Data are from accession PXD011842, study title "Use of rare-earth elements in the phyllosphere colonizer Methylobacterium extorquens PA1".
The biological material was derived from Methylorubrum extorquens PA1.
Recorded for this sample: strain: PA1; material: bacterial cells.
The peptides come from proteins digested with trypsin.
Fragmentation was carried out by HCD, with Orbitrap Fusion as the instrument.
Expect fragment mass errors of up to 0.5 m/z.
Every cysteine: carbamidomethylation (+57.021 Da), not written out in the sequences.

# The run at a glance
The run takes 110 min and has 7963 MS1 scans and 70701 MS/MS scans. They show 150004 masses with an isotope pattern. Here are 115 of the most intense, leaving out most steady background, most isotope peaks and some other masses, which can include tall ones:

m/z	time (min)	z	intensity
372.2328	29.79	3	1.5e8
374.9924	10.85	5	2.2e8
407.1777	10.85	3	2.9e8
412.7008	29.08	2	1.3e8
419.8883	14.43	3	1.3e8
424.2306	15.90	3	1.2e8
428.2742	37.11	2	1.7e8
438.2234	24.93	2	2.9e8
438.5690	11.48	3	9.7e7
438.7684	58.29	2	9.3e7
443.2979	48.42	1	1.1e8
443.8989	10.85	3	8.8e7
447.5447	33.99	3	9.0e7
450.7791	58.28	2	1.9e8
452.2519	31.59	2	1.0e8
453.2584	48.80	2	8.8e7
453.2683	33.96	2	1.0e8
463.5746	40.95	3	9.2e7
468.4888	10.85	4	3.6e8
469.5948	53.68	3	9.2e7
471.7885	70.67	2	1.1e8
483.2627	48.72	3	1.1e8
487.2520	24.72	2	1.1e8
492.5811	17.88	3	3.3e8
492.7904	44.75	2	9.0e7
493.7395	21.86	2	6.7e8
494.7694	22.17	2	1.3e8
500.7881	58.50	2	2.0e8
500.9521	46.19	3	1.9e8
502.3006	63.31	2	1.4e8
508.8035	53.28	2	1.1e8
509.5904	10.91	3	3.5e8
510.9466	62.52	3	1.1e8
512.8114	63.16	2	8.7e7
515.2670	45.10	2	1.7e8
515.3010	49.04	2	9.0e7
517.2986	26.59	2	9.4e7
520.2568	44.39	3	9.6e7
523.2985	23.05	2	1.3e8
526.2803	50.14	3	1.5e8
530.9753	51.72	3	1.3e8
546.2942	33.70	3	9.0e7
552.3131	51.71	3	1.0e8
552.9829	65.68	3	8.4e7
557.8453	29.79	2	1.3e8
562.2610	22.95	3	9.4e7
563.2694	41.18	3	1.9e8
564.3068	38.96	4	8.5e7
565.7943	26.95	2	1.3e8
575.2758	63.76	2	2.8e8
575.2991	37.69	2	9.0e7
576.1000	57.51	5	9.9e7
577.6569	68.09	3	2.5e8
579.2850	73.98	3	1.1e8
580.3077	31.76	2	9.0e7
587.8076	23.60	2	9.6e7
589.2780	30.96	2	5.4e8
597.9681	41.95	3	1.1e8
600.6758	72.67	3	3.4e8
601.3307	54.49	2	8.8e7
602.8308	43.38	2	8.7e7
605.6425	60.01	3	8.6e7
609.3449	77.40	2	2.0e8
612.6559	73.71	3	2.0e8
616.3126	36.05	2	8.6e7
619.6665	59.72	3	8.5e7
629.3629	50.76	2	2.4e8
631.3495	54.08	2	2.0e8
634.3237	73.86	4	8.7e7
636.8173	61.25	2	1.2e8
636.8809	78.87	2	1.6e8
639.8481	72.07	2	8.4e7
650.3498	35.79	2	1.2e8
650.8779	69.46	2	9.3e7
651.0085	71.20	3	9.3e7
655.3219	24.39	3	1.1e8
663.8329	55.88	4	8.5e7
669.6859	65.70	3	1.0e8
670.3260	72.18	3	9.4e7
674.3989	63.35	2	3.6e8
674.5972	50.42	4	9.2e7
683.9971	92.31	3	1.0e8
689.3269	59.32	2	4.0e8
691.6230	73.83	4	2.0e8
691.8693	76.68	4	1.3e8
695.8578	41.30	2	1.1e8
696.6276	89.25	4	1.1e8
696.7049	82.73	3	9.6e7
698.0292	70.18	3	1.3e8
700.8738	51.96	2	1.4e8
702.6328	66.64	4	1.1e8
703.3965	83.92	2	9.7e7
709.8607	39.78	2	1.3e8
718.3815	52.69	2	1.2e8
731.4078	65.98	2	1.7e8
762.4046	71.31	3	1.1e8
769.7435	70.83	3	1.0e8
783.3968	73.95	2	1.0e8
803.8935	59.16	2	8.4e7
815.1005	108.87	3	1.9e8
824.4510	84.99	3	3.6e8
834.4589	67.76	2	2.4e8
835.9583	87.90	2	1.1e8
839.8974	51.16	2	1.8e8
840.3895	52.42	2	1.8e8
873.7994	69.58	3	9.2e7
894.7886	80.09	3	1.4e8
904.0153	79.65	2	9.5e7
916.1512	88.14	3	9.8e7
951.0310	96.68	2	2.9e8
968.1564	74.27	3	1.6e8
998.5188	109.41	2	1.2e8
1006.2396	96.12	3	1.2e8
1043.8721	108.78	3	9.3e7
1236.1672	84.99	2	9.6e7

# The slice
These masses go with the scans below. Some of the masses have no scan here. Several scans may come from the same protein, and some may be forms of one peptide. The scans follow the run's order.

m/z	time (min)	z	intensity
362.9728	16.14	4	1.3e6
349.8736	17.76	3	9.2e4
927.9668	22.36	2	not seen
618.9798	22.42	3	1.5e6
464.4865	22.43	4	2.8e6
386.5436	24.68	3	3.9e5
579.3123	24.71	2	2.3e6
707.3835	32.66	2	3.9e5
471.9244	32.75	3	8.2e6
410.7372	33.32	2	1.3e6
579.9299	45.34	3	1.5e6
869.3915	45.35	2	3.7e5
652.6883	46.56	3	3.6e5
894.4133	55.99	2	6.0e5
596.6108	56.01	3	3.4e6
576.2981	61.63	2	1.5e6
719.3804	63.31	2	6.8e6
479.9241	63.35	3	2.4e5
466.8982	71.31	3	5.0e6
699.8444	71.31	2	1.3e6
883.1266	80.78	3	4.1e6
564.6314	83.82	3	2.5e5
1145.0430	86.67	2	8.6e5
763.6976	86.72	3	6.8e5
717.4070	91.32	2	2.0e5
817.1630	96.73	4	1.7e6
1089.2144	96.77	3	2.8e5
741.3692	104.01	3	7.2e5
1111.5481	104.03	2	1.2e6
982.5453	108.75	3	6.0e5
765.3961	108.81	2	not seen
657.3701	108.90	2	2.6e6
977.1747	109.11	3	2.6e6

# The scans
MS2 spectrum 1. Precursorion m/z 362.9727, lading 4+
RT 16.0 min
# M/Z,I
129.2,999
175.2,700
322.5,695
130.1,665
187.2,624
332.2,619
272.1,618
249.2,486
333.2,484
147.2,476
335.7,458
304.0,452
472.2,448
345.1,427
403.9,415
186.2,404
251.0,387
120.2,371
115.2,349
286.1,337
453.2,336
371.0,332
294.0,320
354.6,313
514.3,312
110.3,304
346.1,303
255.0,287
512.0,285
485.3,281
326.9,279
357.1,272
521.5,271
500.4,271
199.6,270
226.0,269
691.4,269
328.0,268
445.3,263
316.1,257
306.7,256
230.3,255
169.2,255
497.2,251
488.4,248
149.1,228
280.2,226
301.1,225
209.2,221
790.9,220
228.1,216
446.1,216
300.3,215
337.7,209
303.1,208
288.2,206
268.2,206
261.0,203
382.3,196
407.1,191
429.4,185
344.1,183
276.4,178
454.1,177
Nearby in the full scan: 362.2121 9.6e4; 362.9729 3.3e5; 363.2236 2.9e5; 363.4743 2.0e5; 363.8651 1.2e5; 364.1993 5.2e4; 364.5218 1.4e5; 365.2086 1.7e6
Identified fragments: -
Sequences that fit: unknown

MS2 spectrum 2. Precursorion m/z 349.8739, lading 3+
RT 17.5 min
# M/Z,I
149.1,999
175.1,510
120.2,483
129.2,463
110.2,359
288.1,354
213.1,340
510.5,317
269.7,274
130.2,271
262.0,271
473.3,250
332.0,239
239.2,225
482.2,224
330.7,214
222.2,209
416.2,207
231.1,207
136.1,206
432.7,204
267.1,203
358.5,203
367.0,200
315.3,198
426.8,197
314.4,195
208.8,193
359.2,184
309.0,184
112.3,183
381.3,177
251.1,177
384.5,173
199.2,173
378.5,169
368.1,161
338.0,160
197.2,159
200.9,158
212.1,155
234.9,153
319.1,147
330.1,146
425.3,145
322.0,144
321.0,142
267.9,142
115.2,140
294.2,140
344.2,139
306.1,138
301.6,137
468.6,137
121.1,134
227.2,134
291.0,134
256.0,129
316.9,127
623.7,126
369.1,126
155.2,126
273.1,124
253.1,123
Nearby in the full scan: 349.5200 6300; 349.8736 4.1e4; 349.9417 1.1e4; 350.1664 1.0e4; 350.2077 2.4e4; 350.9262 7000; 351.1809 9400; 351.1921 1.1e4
Identified fragments: 110.2: Imm-H; 175.1: y1; 213.1: y3++; 288.1: y2; 381.3: b3; 425.3: y3; 510.5: b4
Sequences that fit:
1) [Gln->pyro-Glu]-QLRELHIR (probable)
Source protein: Aspartate--tRNA(Asp/Asn) ligase (aspS, B7KN33, Methylorubrum extorquens)

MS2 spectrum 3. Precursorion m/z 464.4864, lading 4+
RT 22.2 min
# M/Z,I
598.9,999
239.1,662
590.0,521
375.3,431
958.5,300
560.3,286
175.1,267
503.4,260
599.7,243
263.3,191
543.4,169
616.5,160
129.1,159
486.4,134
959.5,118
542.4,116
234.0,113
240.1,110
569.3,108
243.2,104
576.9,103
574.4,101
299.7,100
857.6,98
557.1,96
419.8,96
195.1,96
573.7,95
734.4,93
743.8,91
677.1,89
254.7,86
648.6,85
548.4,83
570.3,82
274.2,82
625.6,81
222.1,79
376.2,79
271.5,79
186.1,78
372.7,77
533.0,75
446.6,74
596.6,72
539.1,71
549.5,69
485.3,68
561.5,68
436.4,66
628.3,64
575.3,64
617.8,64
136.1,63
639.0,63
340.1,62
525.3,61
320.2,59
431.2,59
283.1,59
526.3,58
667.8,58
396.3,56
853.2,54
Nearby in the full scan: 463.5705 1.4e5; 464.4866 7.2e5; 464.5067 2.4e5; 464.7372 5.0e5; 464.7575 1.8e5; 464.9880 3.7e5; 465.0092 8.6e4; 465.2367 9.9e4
Identified fragments: 175.1: y1; 239.1: b2; 274.2: y2; 340.1: b3; 375.3: y3; 376.2: y3 isotope; 431.2: y8++; 485.3: y4-H2O; 503.4: y4; 542.4: y5-H2O; 560.3: y5; 561.5: y5 isotope; 590.0: b11-H2O++; 598.9: b11++; 628.3: b6; 648.6: b12++; 667.8: b13-H2O++; 677.1: b13++; 958.5: y9; 959.5: y9 isotope
Sequences that fit:
1) THTCGAIRPSDVGQTVR (secure)
Source protein: Aspartate--tRNA(Asp/Asn) ligase (aspS, B7KN33, Methylorubrum extorquens)

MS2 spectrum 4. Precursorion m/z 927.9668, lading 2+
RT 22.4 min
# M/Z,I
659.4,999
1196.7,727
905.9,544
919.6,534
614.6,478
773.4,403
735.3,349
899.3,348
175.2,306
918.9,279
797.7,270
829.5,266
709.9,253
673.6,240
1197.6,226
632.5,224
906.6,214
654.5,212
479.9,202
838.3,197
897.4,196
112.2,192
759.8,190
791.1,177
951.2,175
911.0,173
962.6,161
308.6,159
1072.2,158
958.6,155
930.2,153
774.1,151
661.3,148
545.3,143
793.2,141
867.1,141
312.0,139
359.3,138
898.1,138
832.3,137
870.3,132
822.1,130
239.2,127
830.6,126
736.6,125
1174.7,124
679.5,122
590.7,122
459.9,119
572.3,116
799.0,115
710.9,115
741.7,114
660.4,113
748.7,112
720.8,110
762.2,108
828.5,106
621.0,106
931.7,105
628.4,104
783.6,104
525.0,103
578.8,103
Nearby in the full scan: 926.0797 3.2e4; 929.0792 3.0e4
The same neutral mass as scan 3, in a different charge state and at about the same time. The peaks in common include scan 3's b2, b6, y1 and y9.
Identified fragments: 175.2: y1; 239.2: b2; 479.9: y9++; 614.6: y11++; 628.4: b6; 659.4: y6; 660.4: y6 isotope; 897.4: b8; 918.9: prec-H2O++; 958.6: y9; 1196.7: b11; 1197.6: b11 isotope
Sequences that fit:
1) THTCGAIRPSDVGQTVR (secure)
Source protein: Aspartate--tRNA(Asp/Asn) ligase (aspS, B7KN33, Methylorubrum extorquens)

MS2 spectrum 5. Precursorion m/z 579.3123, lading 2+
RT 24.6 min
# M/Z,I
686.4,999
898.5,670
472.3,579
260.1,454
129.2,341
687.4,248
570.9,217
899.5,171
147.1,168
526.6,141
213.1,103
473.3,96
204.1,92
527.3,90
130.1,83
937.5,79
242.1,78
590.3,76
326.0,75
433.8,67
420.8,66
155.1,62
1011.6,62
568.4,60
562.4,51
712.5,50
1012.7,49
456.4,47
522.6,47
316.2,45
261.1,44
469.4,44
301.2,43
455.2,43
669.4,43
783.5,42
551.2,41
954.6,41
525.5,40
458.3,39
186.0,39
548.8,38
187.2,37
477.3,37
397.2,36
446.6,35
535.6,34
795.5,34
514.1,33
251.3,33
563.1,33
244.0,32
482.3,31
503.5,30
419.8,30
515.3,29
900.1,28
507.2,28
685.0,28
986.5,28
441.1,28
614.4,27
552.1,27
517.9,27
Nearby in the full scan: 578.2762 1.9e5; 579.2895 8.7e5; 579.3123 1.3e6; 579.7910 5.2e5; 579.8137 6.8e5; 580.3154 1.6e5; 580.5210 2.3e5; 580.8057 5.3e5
Identified fragments: 129.2: a1; 147.1: y1; 242.1: y2-H2O; 260.1: y2; 301.2: a3; 455.2: y4-NH3; 458.3: b4; 472.3: y4; 473.3: y4 isotope; 669.4: b6-NH3; 686.4: b6; 687.4: b6 isotope; 783.5: b7; 898.5: b8; 899.5: b8 isotope; 1011.6: b9; 1012.7: b9 isotope
Sequences that fit:
1) RATELDPDIK (secure)
Source protein: Response regulator (BK022_11570, A0A1S1P663, Methylorubrum extorquens)

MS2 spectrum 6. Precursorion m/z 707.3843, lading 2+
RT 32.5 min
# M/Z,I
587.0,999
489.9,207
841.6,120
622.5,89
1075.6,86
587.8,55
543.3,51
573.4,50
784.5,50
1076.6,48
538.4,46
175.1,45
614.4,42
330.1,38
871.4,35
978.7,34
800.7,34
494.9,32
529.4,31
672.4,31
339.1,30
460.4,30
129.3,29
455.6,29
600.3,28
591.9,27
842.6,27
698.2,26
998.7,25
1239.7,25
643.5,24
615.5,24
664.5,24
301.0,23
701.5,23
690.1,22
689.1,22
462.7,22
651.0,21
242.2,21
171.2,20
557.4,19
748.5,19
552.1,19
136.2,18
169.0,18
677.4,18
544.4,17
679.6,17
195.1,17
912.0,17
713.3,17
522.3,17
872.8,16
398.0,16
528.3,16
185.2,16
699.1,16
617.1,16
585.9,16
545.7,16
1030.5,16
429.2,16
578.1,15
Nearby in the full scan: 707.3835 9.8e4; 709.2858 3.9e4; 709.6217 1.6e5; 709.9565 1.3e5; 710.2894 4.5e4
Identified fragments: 175.1: y1; 242.2: b3; 339.1: b4; 489.9: y10++; 538.4: y11++; 543.3: y5; 544.4: y5 isotope; 573.4: b6; 587.0: y12++; 614.4: y6; 622.5: y13++; 651.0: y14++; 784.5: y8; 800.7: b9; 841.6: y9; 842.6: y9 isotope; 871.4: b10; 978.7: y10; 1075.6: y11; 1076.6: y11 isotope; 1239.7: b14
Sequences that fit:
1) LGAPPHGGIAPGVDR (secure)
Source protein: Aspartate--tRNA(Asp/Asn) ligase (aspS, B7KN33, Methylorubrum extorquens)

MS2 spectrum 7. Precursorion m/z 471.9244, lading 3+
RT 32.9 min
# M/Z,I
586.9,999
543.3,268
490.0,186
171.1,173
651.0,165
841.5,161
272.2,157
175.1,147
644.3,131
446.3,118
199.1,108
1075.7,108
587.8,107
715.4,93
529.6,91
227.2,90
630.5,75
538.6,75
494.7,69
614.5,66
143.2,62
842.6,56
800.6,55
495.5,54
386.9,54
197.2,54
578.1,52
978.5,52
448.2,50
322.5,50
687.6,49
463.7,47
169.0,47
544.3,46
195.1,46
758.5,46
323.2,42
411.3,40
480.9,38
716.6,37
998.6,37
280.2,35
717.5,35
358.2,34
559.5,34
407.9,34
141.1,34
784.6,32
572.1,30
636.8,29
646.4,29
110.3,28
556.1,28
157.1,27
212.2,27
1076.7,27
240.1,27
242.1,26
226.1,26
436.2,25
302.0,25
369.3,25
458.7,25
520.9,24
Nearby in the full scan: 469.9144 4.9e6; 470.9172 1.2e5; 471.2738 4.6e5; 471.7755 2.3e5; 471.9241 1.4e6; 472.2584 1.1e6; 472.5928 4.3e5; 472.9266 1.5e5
The same neutral mass as scan 6, at another charge and at about the same time. The peaks in common include that scan's y6, y8, y9, y10, y10++, y11, y12++ and y14++.
Identified fragments: 143.2: a2; 157.1: y1-H2O; 171.1: b2; 175.1: y1; 242.1: b3; 272.2: y2-H2O or y5++; 446.3: y4; 490.0: y10++; 529.6: y11-H2O++; 543.3: y5; 544.3: y5 isotope; 586.9: y12++; 614.5: y6; 630.5: b7; 651.0: y14++; 687.6: b8; 784.6: y8; 800.6: b9; 841.5: y9; 842.6: y9 isotope; 978.5: y10; 1075.7: y11; 1076.7: y11 isotope
Sequences that fit:
1) LGAPPHGGIAPGVDR (secure)
Source protein: Aspartate--tRNA(Asp/Asn) ligase (aspS, B7KN33, Methylorubrum extorquens)

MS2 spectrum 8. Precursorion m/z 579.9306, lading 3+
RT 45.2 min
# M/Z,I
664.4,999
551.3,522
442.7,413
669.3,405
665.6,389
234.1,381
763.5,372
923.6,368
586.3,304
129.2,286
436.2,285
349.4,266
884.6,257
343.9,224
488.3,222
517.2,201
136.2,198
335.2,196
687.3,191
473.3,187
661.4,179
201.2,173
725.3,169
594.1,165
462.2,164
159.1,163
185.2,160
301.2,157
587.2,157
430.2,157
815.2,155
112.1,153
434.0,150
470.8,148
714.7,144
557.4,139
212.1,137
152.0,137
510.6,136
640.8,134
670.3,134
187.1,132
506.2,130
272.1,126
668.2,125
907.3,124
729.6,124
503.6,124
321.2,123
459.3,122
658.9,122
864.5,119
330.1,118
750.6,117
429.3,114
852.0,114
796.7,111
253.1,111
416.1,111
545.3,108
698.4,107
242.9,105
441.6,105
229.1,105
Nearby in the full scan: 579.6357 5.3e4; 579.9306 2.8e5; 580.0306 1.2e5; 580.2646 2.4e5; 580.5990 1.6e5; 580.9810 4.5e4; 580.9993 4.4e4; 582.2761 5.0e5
Identified fragments: 136.2: Imm-Y; 234.1: y2; 253.1: b2; 349.4: y3; 416.1: b3; 436.2: y4; 473.3: b4; 488.3: b8++; 551.3: y5; 586.3: b5; 587.2: b5 isotope; 664.4: y6; 665.6: y6 isotope; 669.3: b6-H2O; 670.3: b6-H2O isotope; 687.3: b6; 763.5: y7; 796.7: b14++; 923.6: y8
Sequences that fit:
1) DHYGLTQCVIDSDSK (secure)
Source protein: Aspartate--tRNA(Asp/Asn) ligase (aspS, B7KN33, Methylorubrum extorquens)

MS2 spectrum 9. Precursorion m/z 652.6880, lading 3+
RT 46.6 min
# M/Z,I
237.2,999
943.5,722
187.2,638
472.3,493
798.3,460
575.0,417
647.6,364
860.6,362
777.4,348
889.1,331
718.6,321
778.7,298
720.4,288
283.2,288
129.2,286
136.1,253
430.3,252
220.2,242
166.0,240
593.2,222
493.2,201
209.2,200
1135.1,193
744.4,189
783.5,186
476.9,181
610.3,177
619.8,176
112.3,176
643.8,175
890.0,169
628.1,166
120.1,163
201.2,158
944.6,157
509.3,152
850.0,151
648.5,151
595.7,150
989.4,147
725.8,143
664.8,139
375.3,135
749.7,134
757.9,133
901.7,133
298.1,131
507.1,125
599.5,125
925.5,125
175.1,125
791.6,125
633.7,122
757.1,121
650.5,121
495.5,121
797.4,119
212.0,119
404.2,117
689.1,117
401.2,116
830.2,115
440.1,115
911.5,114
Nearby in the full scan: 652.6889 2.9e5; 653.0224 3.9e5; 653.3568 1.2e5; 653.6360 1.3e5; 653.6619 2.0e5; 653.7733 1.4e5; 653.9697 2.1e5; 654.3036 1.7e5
Identified fragments: 120.1: Imm-F; 129.2: y1-H2O; 136.1: Imm-Y; 209.2: a2; 212.0: y3++; 237.2: b2; 472.3: y8++; 619.8: b11++ or y16+++; 647.6: y5; 718.6: y6; 783.5: y13++; 860.6: y15++; 943.5: y8; 944.6: y8 isotope
Sequences that fit:
1) VHPGKFYALPQAPQQFK (probable)
Source protein: Aspartate--tRNA(Asp/Asn) ligase (aspS, B7KN33, Methylorubrum extorquens)

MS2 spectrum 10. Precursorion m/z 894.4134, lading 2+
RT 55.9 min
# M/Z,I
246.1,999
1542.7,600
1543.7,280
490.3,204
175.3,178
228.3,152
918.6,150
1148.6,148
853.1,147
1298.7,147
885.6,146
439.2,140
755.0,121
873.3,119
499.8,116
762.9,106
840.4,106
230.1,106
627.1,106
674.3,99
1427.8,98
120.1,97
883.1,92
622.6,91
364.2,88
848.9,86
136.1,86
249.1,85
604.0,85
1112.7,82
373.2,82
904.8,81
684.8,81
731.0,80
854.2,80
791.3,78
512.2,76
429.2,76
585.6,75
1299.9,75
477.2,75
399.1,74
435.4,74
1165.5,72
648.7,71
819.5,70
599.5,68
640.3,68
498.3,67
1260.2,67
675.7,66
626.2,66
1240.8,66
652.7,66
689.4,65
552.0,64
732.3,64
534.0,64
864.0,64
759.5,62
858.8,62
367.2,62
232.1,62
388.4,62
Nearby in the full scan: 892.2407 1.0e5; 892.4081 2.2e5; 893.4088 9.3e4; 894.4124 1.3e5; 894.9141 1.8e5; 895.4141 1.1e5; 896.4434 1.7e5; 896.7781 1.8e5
Identified fragments: 120.1: Imm-F; 175.3: y1; 228.3: y2-H2O; 246.1: y2; 439.2: b3; 490.3: y4; 885.6: prec-H2O++; 1148.6: y9-NH3; 1298.7: b10; 1299.9: b10 isotope; 1427.8: b11; 1542.7: b12; 1543.7: b12 isotope
Sequences that fit:
1) YFQIAPCFRDEDAR (secure)
Source protein: Aspartate--tRNA(Asp/Asn) ligase (aspS, B7KN33, Methylorubrum extorquens)

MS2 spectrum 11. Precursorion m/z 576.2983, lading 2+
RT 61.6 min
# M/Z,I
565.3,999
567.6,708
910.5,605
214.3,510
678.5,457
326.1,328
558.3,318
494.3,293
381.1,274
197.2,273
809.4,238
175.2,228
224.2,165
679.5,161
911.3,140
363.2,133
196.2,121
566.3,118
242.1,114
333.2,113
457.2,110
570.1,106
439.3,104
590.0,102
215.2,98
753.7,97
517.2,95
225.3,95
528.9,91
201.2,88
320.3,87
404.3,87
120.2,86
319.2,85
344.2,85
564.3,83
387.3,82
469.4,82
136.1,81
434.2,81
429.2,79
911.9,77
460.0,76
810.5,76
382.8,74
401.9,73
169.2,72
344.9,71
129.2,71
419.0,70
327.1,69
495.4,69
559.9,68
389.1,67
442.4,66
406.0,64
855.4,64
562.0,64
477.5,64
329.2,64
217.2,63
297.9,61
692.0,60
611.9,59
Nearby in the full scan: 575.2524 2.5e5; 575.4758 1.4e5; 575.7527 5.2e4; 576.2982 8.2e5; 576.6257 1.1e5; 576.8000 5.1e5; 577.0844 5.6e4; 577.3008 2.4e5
Identified fragments: 120.2: Imm-F; 175.2: y1; 214.3: a2; 224.2: b2-H2O; 242.1: b2; 457.2: b4-NH3; 494.3: y4; 495.4: y4 isotope; 565.3: y5; 566.3: y5 isotope; 567.6: prec-H2O++; 678.5: y6; 679.5: y6 isotope; 809.4: y7; 810.5: y7 isotope; 910.5: y8; 911.3: y8 isotope
Sequences that fit:
1) QLTMIAGFDR (secure)
Source protein: Aspartate--tRNA(Asp/Asn) ligase (aspS, B7KN33, Methylorubrum extorquens)

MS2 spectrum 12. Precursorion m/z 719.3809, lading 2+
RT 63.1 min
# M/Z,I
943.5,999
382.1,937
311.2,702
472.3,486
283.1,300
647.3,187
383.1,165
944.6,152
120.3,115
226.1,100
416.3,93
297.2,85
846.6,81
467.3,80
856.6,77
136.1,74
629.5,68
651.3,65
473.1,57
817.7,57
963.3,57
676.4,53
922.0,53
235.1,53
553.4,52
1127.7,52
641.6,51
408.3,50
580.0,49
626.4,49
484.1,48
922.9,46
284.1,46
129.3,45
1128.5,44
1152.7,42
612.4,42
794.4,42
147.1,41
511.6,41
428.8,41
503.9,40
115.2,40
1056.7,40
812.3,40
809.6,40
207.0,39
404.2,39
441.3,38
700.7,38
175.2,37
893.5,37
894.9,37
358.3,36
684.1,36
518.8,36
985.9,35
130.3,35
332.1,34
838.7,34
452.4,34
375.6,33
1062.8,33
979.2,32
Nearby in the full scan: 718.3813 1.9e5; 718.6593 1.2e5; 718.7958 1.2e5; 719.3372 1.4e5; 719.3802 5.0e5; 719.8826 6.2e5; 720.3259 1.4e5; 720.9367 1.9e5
Relative to scan 9, the neutral mass is about 518.29 Da lighter. The peaks in common include that scan's y5, y8 and y8++.
Identified fragments: 136.1: Imm-Y; 147.1: y1; 283.1: a2; 311.2: b2; 382.1: b3; 383.1: b3 isotope; 404.2: y3-H2O; 467.3: a4; 472.3: y8++; 647.3: y5; 846.6: y7; 943.5: y8; 944.6: y8 isotope; 1056.7: y9; 1127.7: y10; 1128.5: y10 isotope
Sequences that fit:
1) FYALPQAPQQFK (secure)
Source protein: Aspartate--tRNA(Asp/Asn) ligase (aspS, B7KN33, Methylorubrum extorquens)

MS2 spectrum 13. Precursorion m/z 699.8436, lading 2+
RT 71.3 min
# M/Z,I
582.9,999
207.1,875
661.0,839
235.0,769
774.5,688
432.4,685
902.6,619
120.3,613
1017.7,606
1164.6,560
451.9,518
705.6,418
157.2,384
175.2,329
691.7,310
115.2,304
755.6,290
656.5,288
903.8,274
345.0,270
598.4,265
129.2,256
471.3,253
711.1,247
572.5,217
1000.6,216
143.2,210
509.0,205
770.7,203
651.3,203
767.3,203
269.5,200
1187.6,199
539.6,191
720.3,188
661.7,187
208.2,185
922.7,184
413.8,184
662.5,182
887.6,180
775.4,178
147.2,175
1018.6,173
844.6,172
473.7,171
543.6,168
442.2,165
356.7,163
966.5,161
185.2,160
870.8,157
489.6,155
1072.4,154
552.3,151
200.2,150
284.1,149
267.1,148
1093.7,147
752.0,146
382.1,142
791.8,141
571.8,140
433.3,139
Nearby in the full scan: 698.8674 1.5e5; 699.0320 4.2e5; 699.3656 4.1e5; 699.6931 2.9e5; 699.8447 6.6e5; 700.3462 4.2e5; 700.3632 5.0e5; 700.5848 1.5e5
Identified fragments: 120.3: Imm-F; 157.2: y1-H2O; 175.2: y1; 207.1: a2; 235.0: b2; 382.1: b3; 432.4: y3; 433.3: y3 isotope; 451.9: y7++; 582.9: y9++; 656.5: y10++; 661.0: y5; 720.3: b6-H2O; 774.5: y6; 775.4: y6 isotope; 902.6: y7; 1000.6: y8-NH3; 1017.7: y8; 1018.6: y8 isotope; 1164.6: y9
Sequences that fit:
1) SFFDKLNDWAR (secure)
Source protein: Aspartate--tRNA(Asp/Asn) ligase (aspS, B7KN33, Methylorubrum extorquens)

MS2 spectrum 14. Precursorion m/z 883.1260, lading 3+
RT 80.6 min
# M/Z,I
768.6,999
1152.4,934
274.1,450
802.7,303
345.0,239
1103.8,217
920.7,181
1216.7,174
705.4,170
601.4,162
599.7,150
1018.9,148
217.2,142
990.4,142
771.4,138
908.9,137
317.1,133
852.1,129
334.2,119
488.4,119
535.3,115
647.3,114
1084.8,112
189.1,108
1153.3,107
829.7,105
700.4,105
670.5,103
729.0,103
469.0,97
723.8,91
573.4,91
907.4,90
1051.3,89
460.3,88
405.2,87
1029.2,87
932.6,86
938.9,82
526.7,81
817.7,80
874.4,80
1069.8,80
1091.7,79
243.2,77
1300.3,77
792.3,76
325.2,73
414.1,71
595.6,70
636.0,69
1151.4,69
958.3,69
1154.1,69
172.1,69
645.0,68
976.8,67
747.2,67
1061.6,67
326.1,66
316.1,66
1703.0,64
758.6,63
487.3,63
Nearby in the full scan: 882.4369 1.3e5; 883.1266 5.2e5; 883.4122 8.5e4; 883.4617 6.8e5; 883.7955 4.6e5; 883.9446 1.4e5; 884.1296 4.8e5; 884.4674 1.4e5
Identified fragments: 189.1: a2; 217.2: b2; 243.2: y5++; 274.1: b3; 317.1: a4; 345.0: b4; 414.1: a5; 535.3: y12++ or y16+++; 599.7: y13++; 670.5: y7; 729.0: y15++; 768.6: y23+++; 771.4: y8; 792.3: y24+++; 802.7: y16++; 852.1: y17++; 908.9: y18++; 938.9: b19++; 990.4: y19++; 1018.9: y20++; 1069.8: y12; 1103.8: y22++; 1152.4: y23++; 1703.0: y17
Sequences that fit:
1) SEGAPGLGYIVFEEEGGALTGKGPIAK (secure)
Source protein: Aspartate--tRNA(Asp/Asn) ligase (aspS, B7KN33, Methylorubrum extorquens)

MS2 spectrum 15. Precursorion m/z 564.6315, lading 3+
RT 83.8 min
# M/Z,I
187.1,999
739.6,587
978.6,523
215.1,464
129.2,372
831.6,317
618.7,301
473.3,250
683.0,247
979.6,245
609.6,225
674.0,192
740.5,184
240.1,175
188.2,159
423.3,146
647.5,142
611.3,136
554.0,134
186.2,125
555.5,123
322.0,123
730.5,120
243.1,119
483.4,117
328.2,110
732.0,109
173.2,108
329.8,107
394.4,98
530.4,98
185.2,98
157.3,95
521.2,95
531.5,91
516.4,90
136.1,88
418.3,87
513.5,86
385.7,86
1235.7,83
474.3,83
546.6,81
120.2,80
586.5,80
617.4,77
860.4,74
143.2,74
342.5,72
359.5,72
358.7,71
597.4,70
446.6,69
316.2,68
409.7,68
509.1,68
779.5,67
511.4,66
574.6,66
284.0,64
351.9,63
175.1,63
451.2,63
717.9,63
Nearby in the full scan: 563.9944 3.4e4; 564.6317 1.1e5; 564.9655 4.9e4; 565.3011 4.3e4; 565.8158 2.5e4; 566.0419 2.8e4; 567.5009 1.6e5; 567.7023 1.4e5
Identified fragments: 120.2: Imm-F; 175.1: y1; 187.1: a2; 215.1: b2; 328.2: b3; 473.3: y4; 474.3: y4 isotope; 554.0: y10++ or b10++; 586.5: y5; 618.7: y11++; 674.0: y12-H2O++; 683.0: y12++; 730.5: y13-H2O++; 739.6: y13++; 831.6: y8; 978.6: y9; 979.6: y9 isotope; 1235.7: y11
Sequences that fit:
1) DVLEEKFGGMLNALR (secure)
Source protein: Aspartate--tRNA(Asp/Asn) ligase (aspS, B7KN33, Methylorubrum extorquens)

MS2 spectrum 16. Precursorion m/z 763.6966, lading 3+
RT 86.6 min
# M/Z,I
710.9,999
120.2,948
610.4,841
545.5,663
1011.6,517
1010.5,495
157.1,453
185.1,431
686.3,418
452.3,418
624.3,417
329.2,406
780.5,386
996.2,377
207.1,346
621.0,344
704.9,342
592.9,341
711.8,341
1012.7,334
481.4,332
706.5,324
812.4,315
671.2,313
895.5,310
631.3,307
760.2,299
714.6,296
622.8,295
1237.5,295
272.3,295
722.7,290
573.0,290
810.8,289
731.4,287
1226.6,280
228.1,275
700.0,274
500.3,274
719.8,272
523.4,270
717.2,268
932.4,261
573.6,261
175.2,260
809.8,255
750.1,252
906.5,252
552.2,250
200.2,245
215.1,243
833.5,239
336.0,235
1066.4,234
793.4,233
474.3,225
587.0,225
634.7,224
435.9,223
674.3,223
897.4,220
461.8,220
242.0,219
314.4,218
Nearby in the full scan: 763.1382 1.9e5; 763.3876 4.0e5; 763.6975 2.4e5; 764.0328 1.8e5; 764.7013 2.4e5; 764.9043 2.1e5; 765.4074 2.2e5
Identified fragments: 120.2: Imm-F; 157.1: a2 or y1-H2O; 175.2: y1; 185.1: b2; 272.3: y2-NH3; 452.3: y3; 523.4: y4 or b10++; 610.4: y5; 622.8: y11++; 706.5: y6-NH3; 780.5: y7; 833.5: b8; 895.5: y8; 932.4: b9 or y17++; 1010.5: y9; 1226.6: y11-H2O
Sequences that fit:
1) ALQNAGYDVLSFDN[Deamidated]GLSAYNR (secure)
Source protein: Response regulator (BK022_11570, A0A1S1P663, Methylorubrum extorquens)

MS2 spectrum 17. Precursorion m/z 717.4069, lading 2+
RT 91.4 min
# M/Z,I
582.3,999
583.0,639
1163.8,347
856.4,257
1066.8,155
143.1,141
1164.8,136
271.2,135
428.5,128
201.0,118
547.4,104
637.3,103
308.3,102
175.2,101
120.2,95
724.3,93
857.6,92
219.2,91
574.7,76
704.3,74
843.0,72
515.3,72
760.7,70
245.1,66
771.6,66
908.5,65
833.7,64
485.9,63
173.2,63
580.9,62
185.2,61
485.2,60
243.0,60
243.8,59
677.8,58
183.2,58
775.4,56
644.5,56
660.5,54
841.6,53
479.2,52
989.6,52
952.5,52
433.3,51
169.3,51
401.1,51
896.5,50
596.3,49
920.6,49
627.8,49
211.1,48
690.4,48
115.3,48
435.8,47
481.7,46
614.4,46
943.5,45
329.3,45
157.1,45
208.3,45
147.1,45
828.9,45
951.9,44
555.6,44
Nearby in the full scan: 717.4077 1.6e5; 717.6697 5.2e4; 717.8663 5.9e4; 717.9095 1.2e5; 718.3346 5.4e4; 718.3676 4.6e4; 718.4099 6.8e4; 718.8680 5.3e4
Identified fragments: 143.1: b2; 157.1: y1-H2O; 175.2: y1; 271.2: b3; 547.4: y3; 582.3: y9++; 660.5: y4; 856.4: y6; 857.6: y6 isotope; 952.5: y7-NH3; 1066.8: y8; 1163.8: y9; 1164.8: y9 isotope
Sequences that fit:
1) AAQPPLPVLWWR (secure)
Source protein: PIG-L family deacetylase (KEC54_15125, A0AAX3W8Z1, Methylorubrum extorquens)

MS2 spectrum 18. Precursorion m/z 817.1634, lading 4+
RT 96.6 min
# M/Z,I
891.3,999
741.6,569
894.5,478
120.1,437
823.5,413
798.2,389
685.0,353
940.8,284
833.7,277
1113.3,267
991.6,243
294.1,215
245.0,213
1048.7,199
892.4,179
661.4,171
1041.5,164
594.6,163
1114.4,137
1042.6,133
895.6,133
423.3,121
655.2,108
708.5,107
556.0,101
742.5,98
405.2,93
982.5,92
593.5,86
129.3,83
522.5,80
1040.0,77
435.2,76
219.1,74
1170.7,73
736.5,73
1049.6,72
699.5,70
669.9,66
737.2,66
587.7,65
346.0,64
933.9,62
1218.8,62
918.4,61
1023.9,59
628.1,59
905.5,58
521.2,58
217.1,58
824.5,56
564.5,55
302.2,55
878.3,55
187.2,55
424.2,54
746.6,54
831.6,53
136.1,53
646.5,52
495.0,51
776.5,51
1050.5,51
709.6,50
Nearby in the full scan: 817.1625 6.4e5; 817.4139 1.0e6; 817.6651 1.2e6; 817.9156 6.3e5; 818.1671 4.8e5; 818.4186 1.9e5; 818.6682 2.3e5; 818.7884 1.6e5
Identified fragments: 120.1: Imm-F; 129.3: y1-H2O; 294.1: y2; 302.2: b3-H2O; 405.2: y3-H2O; 423.3: y3; 435.2: b4; 522.5: y4; 593.5: y5; 594.6: b16+++; 661.4: b18+++; 685.0: b12++; 708.5: y6; 709.6: y6 isotope; 741.6: b13++; 798.2: b14++; 823.5: y7; 833.7: b15++; 891.3: b16++; 894.5: y8; 895.6: y8 isotope; 940.8: b17++; 1041.5: y9; 1042.6: y9 isotope; 1048.7: b19++; 1113.3: b20++; 1170.7: y10
Sequences that fit:
1) YGVDKPDLRNPLIIADVTDEFADDAVEFK (secure)
Source protein: Aspartate--tRNA(Asp/Asn) ligase (aspS, B7KN33, Methylorubrum extorquens)

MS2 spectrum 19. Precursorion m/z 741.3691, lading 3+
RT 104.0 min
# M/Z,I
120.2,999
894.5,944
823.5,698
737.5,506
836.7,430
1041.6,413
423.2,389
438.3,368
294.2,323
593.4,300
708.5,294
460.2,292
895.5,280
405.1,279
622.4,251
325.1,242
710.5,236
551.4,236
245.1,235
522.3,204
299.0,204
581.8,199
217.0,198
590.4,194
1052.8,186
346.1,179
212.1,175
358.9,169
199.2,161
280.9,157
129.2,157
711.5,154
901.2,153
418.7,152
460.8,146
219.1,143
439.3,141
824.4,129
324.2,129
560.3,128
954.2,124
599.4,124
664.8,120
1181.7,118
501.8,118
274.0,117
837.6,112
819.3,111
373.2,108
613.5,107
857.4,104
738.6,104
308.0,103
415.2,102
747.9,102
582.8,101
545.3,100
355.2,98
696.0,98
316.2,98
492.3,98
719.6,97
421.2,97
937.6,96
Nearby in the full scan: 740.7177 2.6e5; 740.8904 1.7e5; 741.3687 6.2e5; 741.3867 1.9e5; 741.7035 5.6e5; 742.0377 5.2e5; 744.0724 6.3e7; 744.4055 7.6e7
Against scan 18, the neutral mass is about 1043.54 Da lighter. Shared peaks include scan 18's y2, y3, y4, y5, y6, y7, y8 and y9.
Identified fragments: 120.2: Imm-F; 212.1: b2; 294.2: y2; 325.1: b3; 423.2: y3; 438.3: b4; 439.3: b4 isotope; 522.3: y4; 551.4: b5; 593.4: y5; 622.4: b6; 664.8: b12++; 708.5: y6; 737.5: b7; 738.6: b7 isotope; 823.5: y7; 824.4: y7 isotope; 836.7: y15++; 894.5: y8; 895.5: y8 isotope; 937.6: b9; 1041.6: y9; 1181.7: b11
Sequences that fit:
1) NPLIIADVTDEFADDAVEFK (secure)
Source protein: Aspartate--tRNA(Asp/Asn) ligase (aspS, B7KN33, Methylorubrum extorquens)

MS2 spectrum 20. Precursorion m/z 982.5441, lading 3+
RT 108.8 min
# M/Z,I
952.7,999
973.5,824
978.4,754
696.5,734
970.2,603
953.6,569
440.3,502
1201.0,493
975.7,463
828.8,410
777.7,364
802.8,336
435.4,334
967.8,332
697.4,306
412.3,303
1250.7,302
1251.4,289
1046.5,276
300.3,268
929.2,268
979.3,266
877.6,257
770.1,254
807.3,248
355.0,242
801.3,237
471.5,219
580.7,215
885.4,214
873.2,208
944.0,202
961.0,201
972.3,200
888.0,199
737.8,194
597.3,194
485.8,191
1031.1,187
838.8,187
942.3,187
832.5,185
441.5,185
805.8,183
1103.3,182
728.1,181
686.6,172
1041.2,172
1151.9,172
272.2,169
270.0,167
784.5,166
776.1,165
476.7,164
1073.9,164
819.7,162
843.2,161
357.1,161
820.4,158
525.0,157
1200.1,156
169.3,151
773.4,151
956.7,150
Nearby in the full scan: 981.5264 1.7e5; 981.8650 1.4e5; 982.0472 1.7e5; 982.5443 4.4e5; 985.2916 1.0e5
Identified fragments: -
Sequences that fit: unassigned

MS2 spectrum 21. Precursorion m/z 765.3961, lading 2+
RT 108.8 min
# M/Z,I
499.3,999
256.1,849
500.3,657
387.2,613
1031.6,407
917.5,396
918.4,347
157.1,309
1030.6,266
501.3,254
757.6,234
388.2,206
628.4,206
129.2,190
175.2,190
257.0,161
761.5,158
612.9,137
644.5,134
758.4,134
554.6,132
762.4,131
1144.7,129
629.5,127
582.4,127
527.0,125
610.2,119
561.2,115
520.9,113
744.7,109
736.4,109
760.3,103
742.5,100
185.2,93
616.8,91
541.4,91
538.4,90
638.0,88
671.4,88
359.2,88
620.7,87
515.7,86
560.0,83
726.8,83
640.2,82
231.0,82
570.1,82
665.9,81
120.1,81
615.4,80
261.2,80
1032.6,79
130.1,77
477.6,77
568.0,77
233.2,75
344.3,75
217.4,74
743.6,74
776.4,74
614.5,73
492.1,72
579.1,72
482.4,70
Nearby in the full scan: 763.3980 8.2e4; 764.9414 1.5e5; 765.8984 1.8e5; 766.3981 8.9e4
Identified fragments: 129.2: a1; 157.1: b1; 175.2: y1; 256.1: b2; 359.2: a3; 387.2: b3; 388.2: b3 isotope; 499.3: y4; 628.4: y5; 638.0: y10++; 757.6: y6; 758.4: y6 isotope; 917.5: y7; 1030.6: y8; 1031.6: b8; 1032.6: b8 isotope
Sequences that fit:
1) [Carbamyl]-IVMLLCEEPNIR (probable)
Source protein: Aspartate--tRNA(Asp/Asn) ligase (aspS, B7KN33, Methylorubrum extorquens)

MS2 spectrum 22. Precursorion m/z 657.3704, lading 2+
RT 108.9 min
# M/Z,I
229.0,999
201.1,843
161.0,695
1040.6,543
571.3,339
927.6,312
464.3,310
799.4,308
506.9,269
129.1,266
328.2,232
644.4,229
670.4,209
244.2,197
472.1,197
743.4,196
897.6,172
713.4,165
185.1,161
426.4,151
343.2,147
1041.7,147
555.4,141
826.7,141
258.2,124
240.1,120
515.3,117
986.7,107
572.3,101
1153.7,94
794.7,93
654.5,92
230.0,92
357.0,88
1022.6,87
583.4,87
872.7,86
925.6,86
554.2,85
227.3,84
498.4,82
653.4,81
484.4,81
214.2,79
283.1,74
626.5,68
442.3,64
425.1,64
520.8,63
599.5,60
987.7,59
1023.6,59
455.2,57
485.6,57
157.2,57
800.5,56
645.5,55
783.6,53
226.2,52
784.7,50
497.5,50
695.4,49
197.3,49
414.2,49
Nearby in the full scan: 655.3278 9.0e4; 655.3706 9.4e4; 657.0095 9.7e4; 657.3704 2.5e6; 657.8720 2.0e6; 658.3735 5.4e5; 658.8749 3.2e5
Identified fragments: 161.0: y2; 201.1: a2; 229.0: b2; 328.2: b3; 414.2: a4; 425.1: b4-NH3; 442.3: b4; 464.3: b8++; 498.4: y5-NH3; 515.3: y5; 520.8: b9++; 554.2: b5-NH3; 571.3: b5; 572.3: b5 isotope; 626.5: y6-H2O; 644.4: y6; 645.5: y6 isotope; 670.4: b6; 743.4: y7; 799.4: b7; 800.5: b7 isotope; 927.6: b8; 986.7: y9; 987.7: y9 isotope; 1022.6: b9-H2O; 1040.6: b9; 1041.7: b9 isotope; 1153.7: b10
Sequences that fit:
1) DLVNEVEKLLAA (secure)
Source protein: Response regulator (BK022_11570, A0A1S1P663, Methylorubrum extorquens)

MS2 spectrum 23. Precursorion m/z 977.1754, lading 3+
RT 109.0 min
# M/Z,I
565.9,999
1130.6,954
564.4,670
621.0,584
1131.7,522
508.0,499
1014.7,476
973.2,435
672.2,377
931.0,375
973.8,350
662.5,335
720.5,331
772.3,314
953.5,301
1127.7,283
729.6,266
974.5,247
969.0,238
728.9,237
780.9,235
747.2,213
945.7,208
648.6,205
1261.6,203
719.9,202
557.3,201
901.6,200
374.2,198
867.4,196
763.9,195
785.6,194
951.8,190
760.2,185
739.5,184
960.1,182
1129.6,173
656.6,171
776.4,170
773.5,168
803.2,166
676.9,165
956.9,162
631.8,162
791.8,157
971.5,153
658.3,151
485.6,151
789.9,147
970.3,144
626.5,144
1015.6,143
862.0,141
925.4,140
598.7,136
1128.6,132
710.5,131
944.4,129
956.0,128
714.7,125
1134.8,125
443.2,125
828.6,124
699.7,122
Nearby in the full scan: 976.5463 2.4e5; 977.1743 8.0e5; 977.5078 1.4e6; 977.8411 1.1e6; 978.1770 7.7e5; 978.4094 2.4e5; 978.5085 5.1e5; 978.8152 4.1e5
Identified fragments: 508.0: b8++; 564.4: b9++; 565.9: y10++; 621.0: b10++; 658.3: y6; 772.3: b6; 785.6: b13++; 901.6: b7; 971.5: prec-H2O+++; 1014.7: b8; 1015.6: b8 isotope; 1127.7: b9 or b19-H2O++; 1130.6: y10; 1131.7: y10 isotope; 1261.6: y11
Sequences that fit:
1) LREEPFELLLTDIVMPEMDGIELAR (probable)
Source protein: Response regulator (BK022_11570, A0A1S1P663, Methylorubrum extorquens)

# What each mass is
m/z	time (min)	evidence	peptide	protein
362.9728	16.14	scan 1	unassigned	-
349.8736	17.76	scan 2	[Gln->pyro-Glu]-QLRELHIR	aspS
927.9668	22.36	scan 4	THTCGAIRPSDVGQTVR	aspS
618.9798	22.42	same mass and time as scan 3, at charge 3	THTCGAIRPSDVGQTVR	aspS
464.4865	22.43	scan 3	THTCGAIRPSDVGQTVR	aspS
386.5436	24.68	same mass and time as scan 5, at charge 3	RATELDPDIK	Response regulator (A0A1S1P663)
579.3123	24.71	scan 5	RATELDPDIK	Response regulator (A0A1S1P663)
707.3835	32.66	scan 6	LGAPPHGGIAPGVDR	aspS
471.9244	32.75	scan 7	LGAPPHGGIAPGVDR	aspS
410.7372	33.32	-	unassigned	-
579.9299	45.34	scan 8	DHYGLTQCVIDSDSK	aspS
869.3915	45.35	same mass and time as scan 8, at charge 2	DHYGLTQCVIDSDSK	aspS
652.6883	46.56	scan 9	VHPGKFYALPQAPQQFK	aspS
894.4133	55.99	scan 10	YFQIAPCFRDEDAR	aspS
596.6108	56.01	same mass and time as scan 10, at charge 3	YFQIAPCFRDEDAR	aspS
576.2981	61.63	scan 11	QLTMIAGFDR	aspS
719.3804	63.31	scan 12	FYALPQAPQQFK	aspS
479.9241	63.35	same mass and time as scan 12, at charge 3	FYALPQAPQQFK	aspS
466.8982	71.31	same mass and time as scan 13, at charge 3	SFFDKLNDWAR	aspS
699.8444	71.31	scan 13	SFFDKLNDWAR	aspS
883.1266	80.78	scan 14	SEGAPGLGYIVFEEEGGALTGKGPIAK	aspS
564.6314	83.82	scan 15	DVLEEKFGGMLNALR	aspS
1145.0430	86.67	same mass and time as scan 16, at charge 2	ALQNAGYDVLSFDN[Deamidated]GLSAYNR	Response regulator (A0A1S1P663)
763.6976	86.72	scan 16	ALQNAGYDVLSFDN[Deamidated]GLSAYNR	Response regulator (A0A1S1P663)
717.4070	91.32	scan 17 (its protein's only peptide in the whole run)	AAQPPLPVLWWR	PIG-L family deacetylase (A0AAX3W8Z1) (rests on one peptide)
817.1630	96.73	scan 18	YGVDKPDLRNPLIIADVTDEFADDAVEFK	aspS
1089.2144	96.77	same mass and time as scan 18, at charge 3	YGVDKPDLRNPLIIADVTDEFADDAVEFK	aspS
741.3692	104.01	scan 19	NPLIIADVTDEFADDAVEFK	aspS
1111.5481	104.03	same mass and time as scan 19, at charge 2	NPLIIADVTDEFADDAVEFK	aspS
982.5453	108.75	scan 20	unassigned	-
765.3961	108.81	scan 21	[Carbamyl]-IVMLLCEEPNIR	aspS
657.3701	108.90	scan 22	DLVNEVEKLLAA	Response regulator (A0A1S1P663)
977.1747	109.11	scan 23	LREEPFELLLTDIVMPEMDGIELAR	Response regulator (A0A1S1P663)

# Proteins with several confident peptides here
- Scans 2, 3, 4, 6, 7, 8, 9, 10, 11, 12, 13, 14, 15, 18, 19 and 21: 14 peptides of Aspartate--tRNA(Asp/Asn) ligase (aspS, B7KN33, Methylorubrum extorquens). These scans cover residues 6-22, 43-57, 186-226, 286-314, 340-377, 522-563 and 589-596 of its 604 residues.
- Scans 5, 16, 22 and 23: 4 peptides of Response regulator (BK022_11570, A0A1S1P663, Methylorubrum extorquens). These scans cover residues 19-74 and 107-118 of its 118 residues.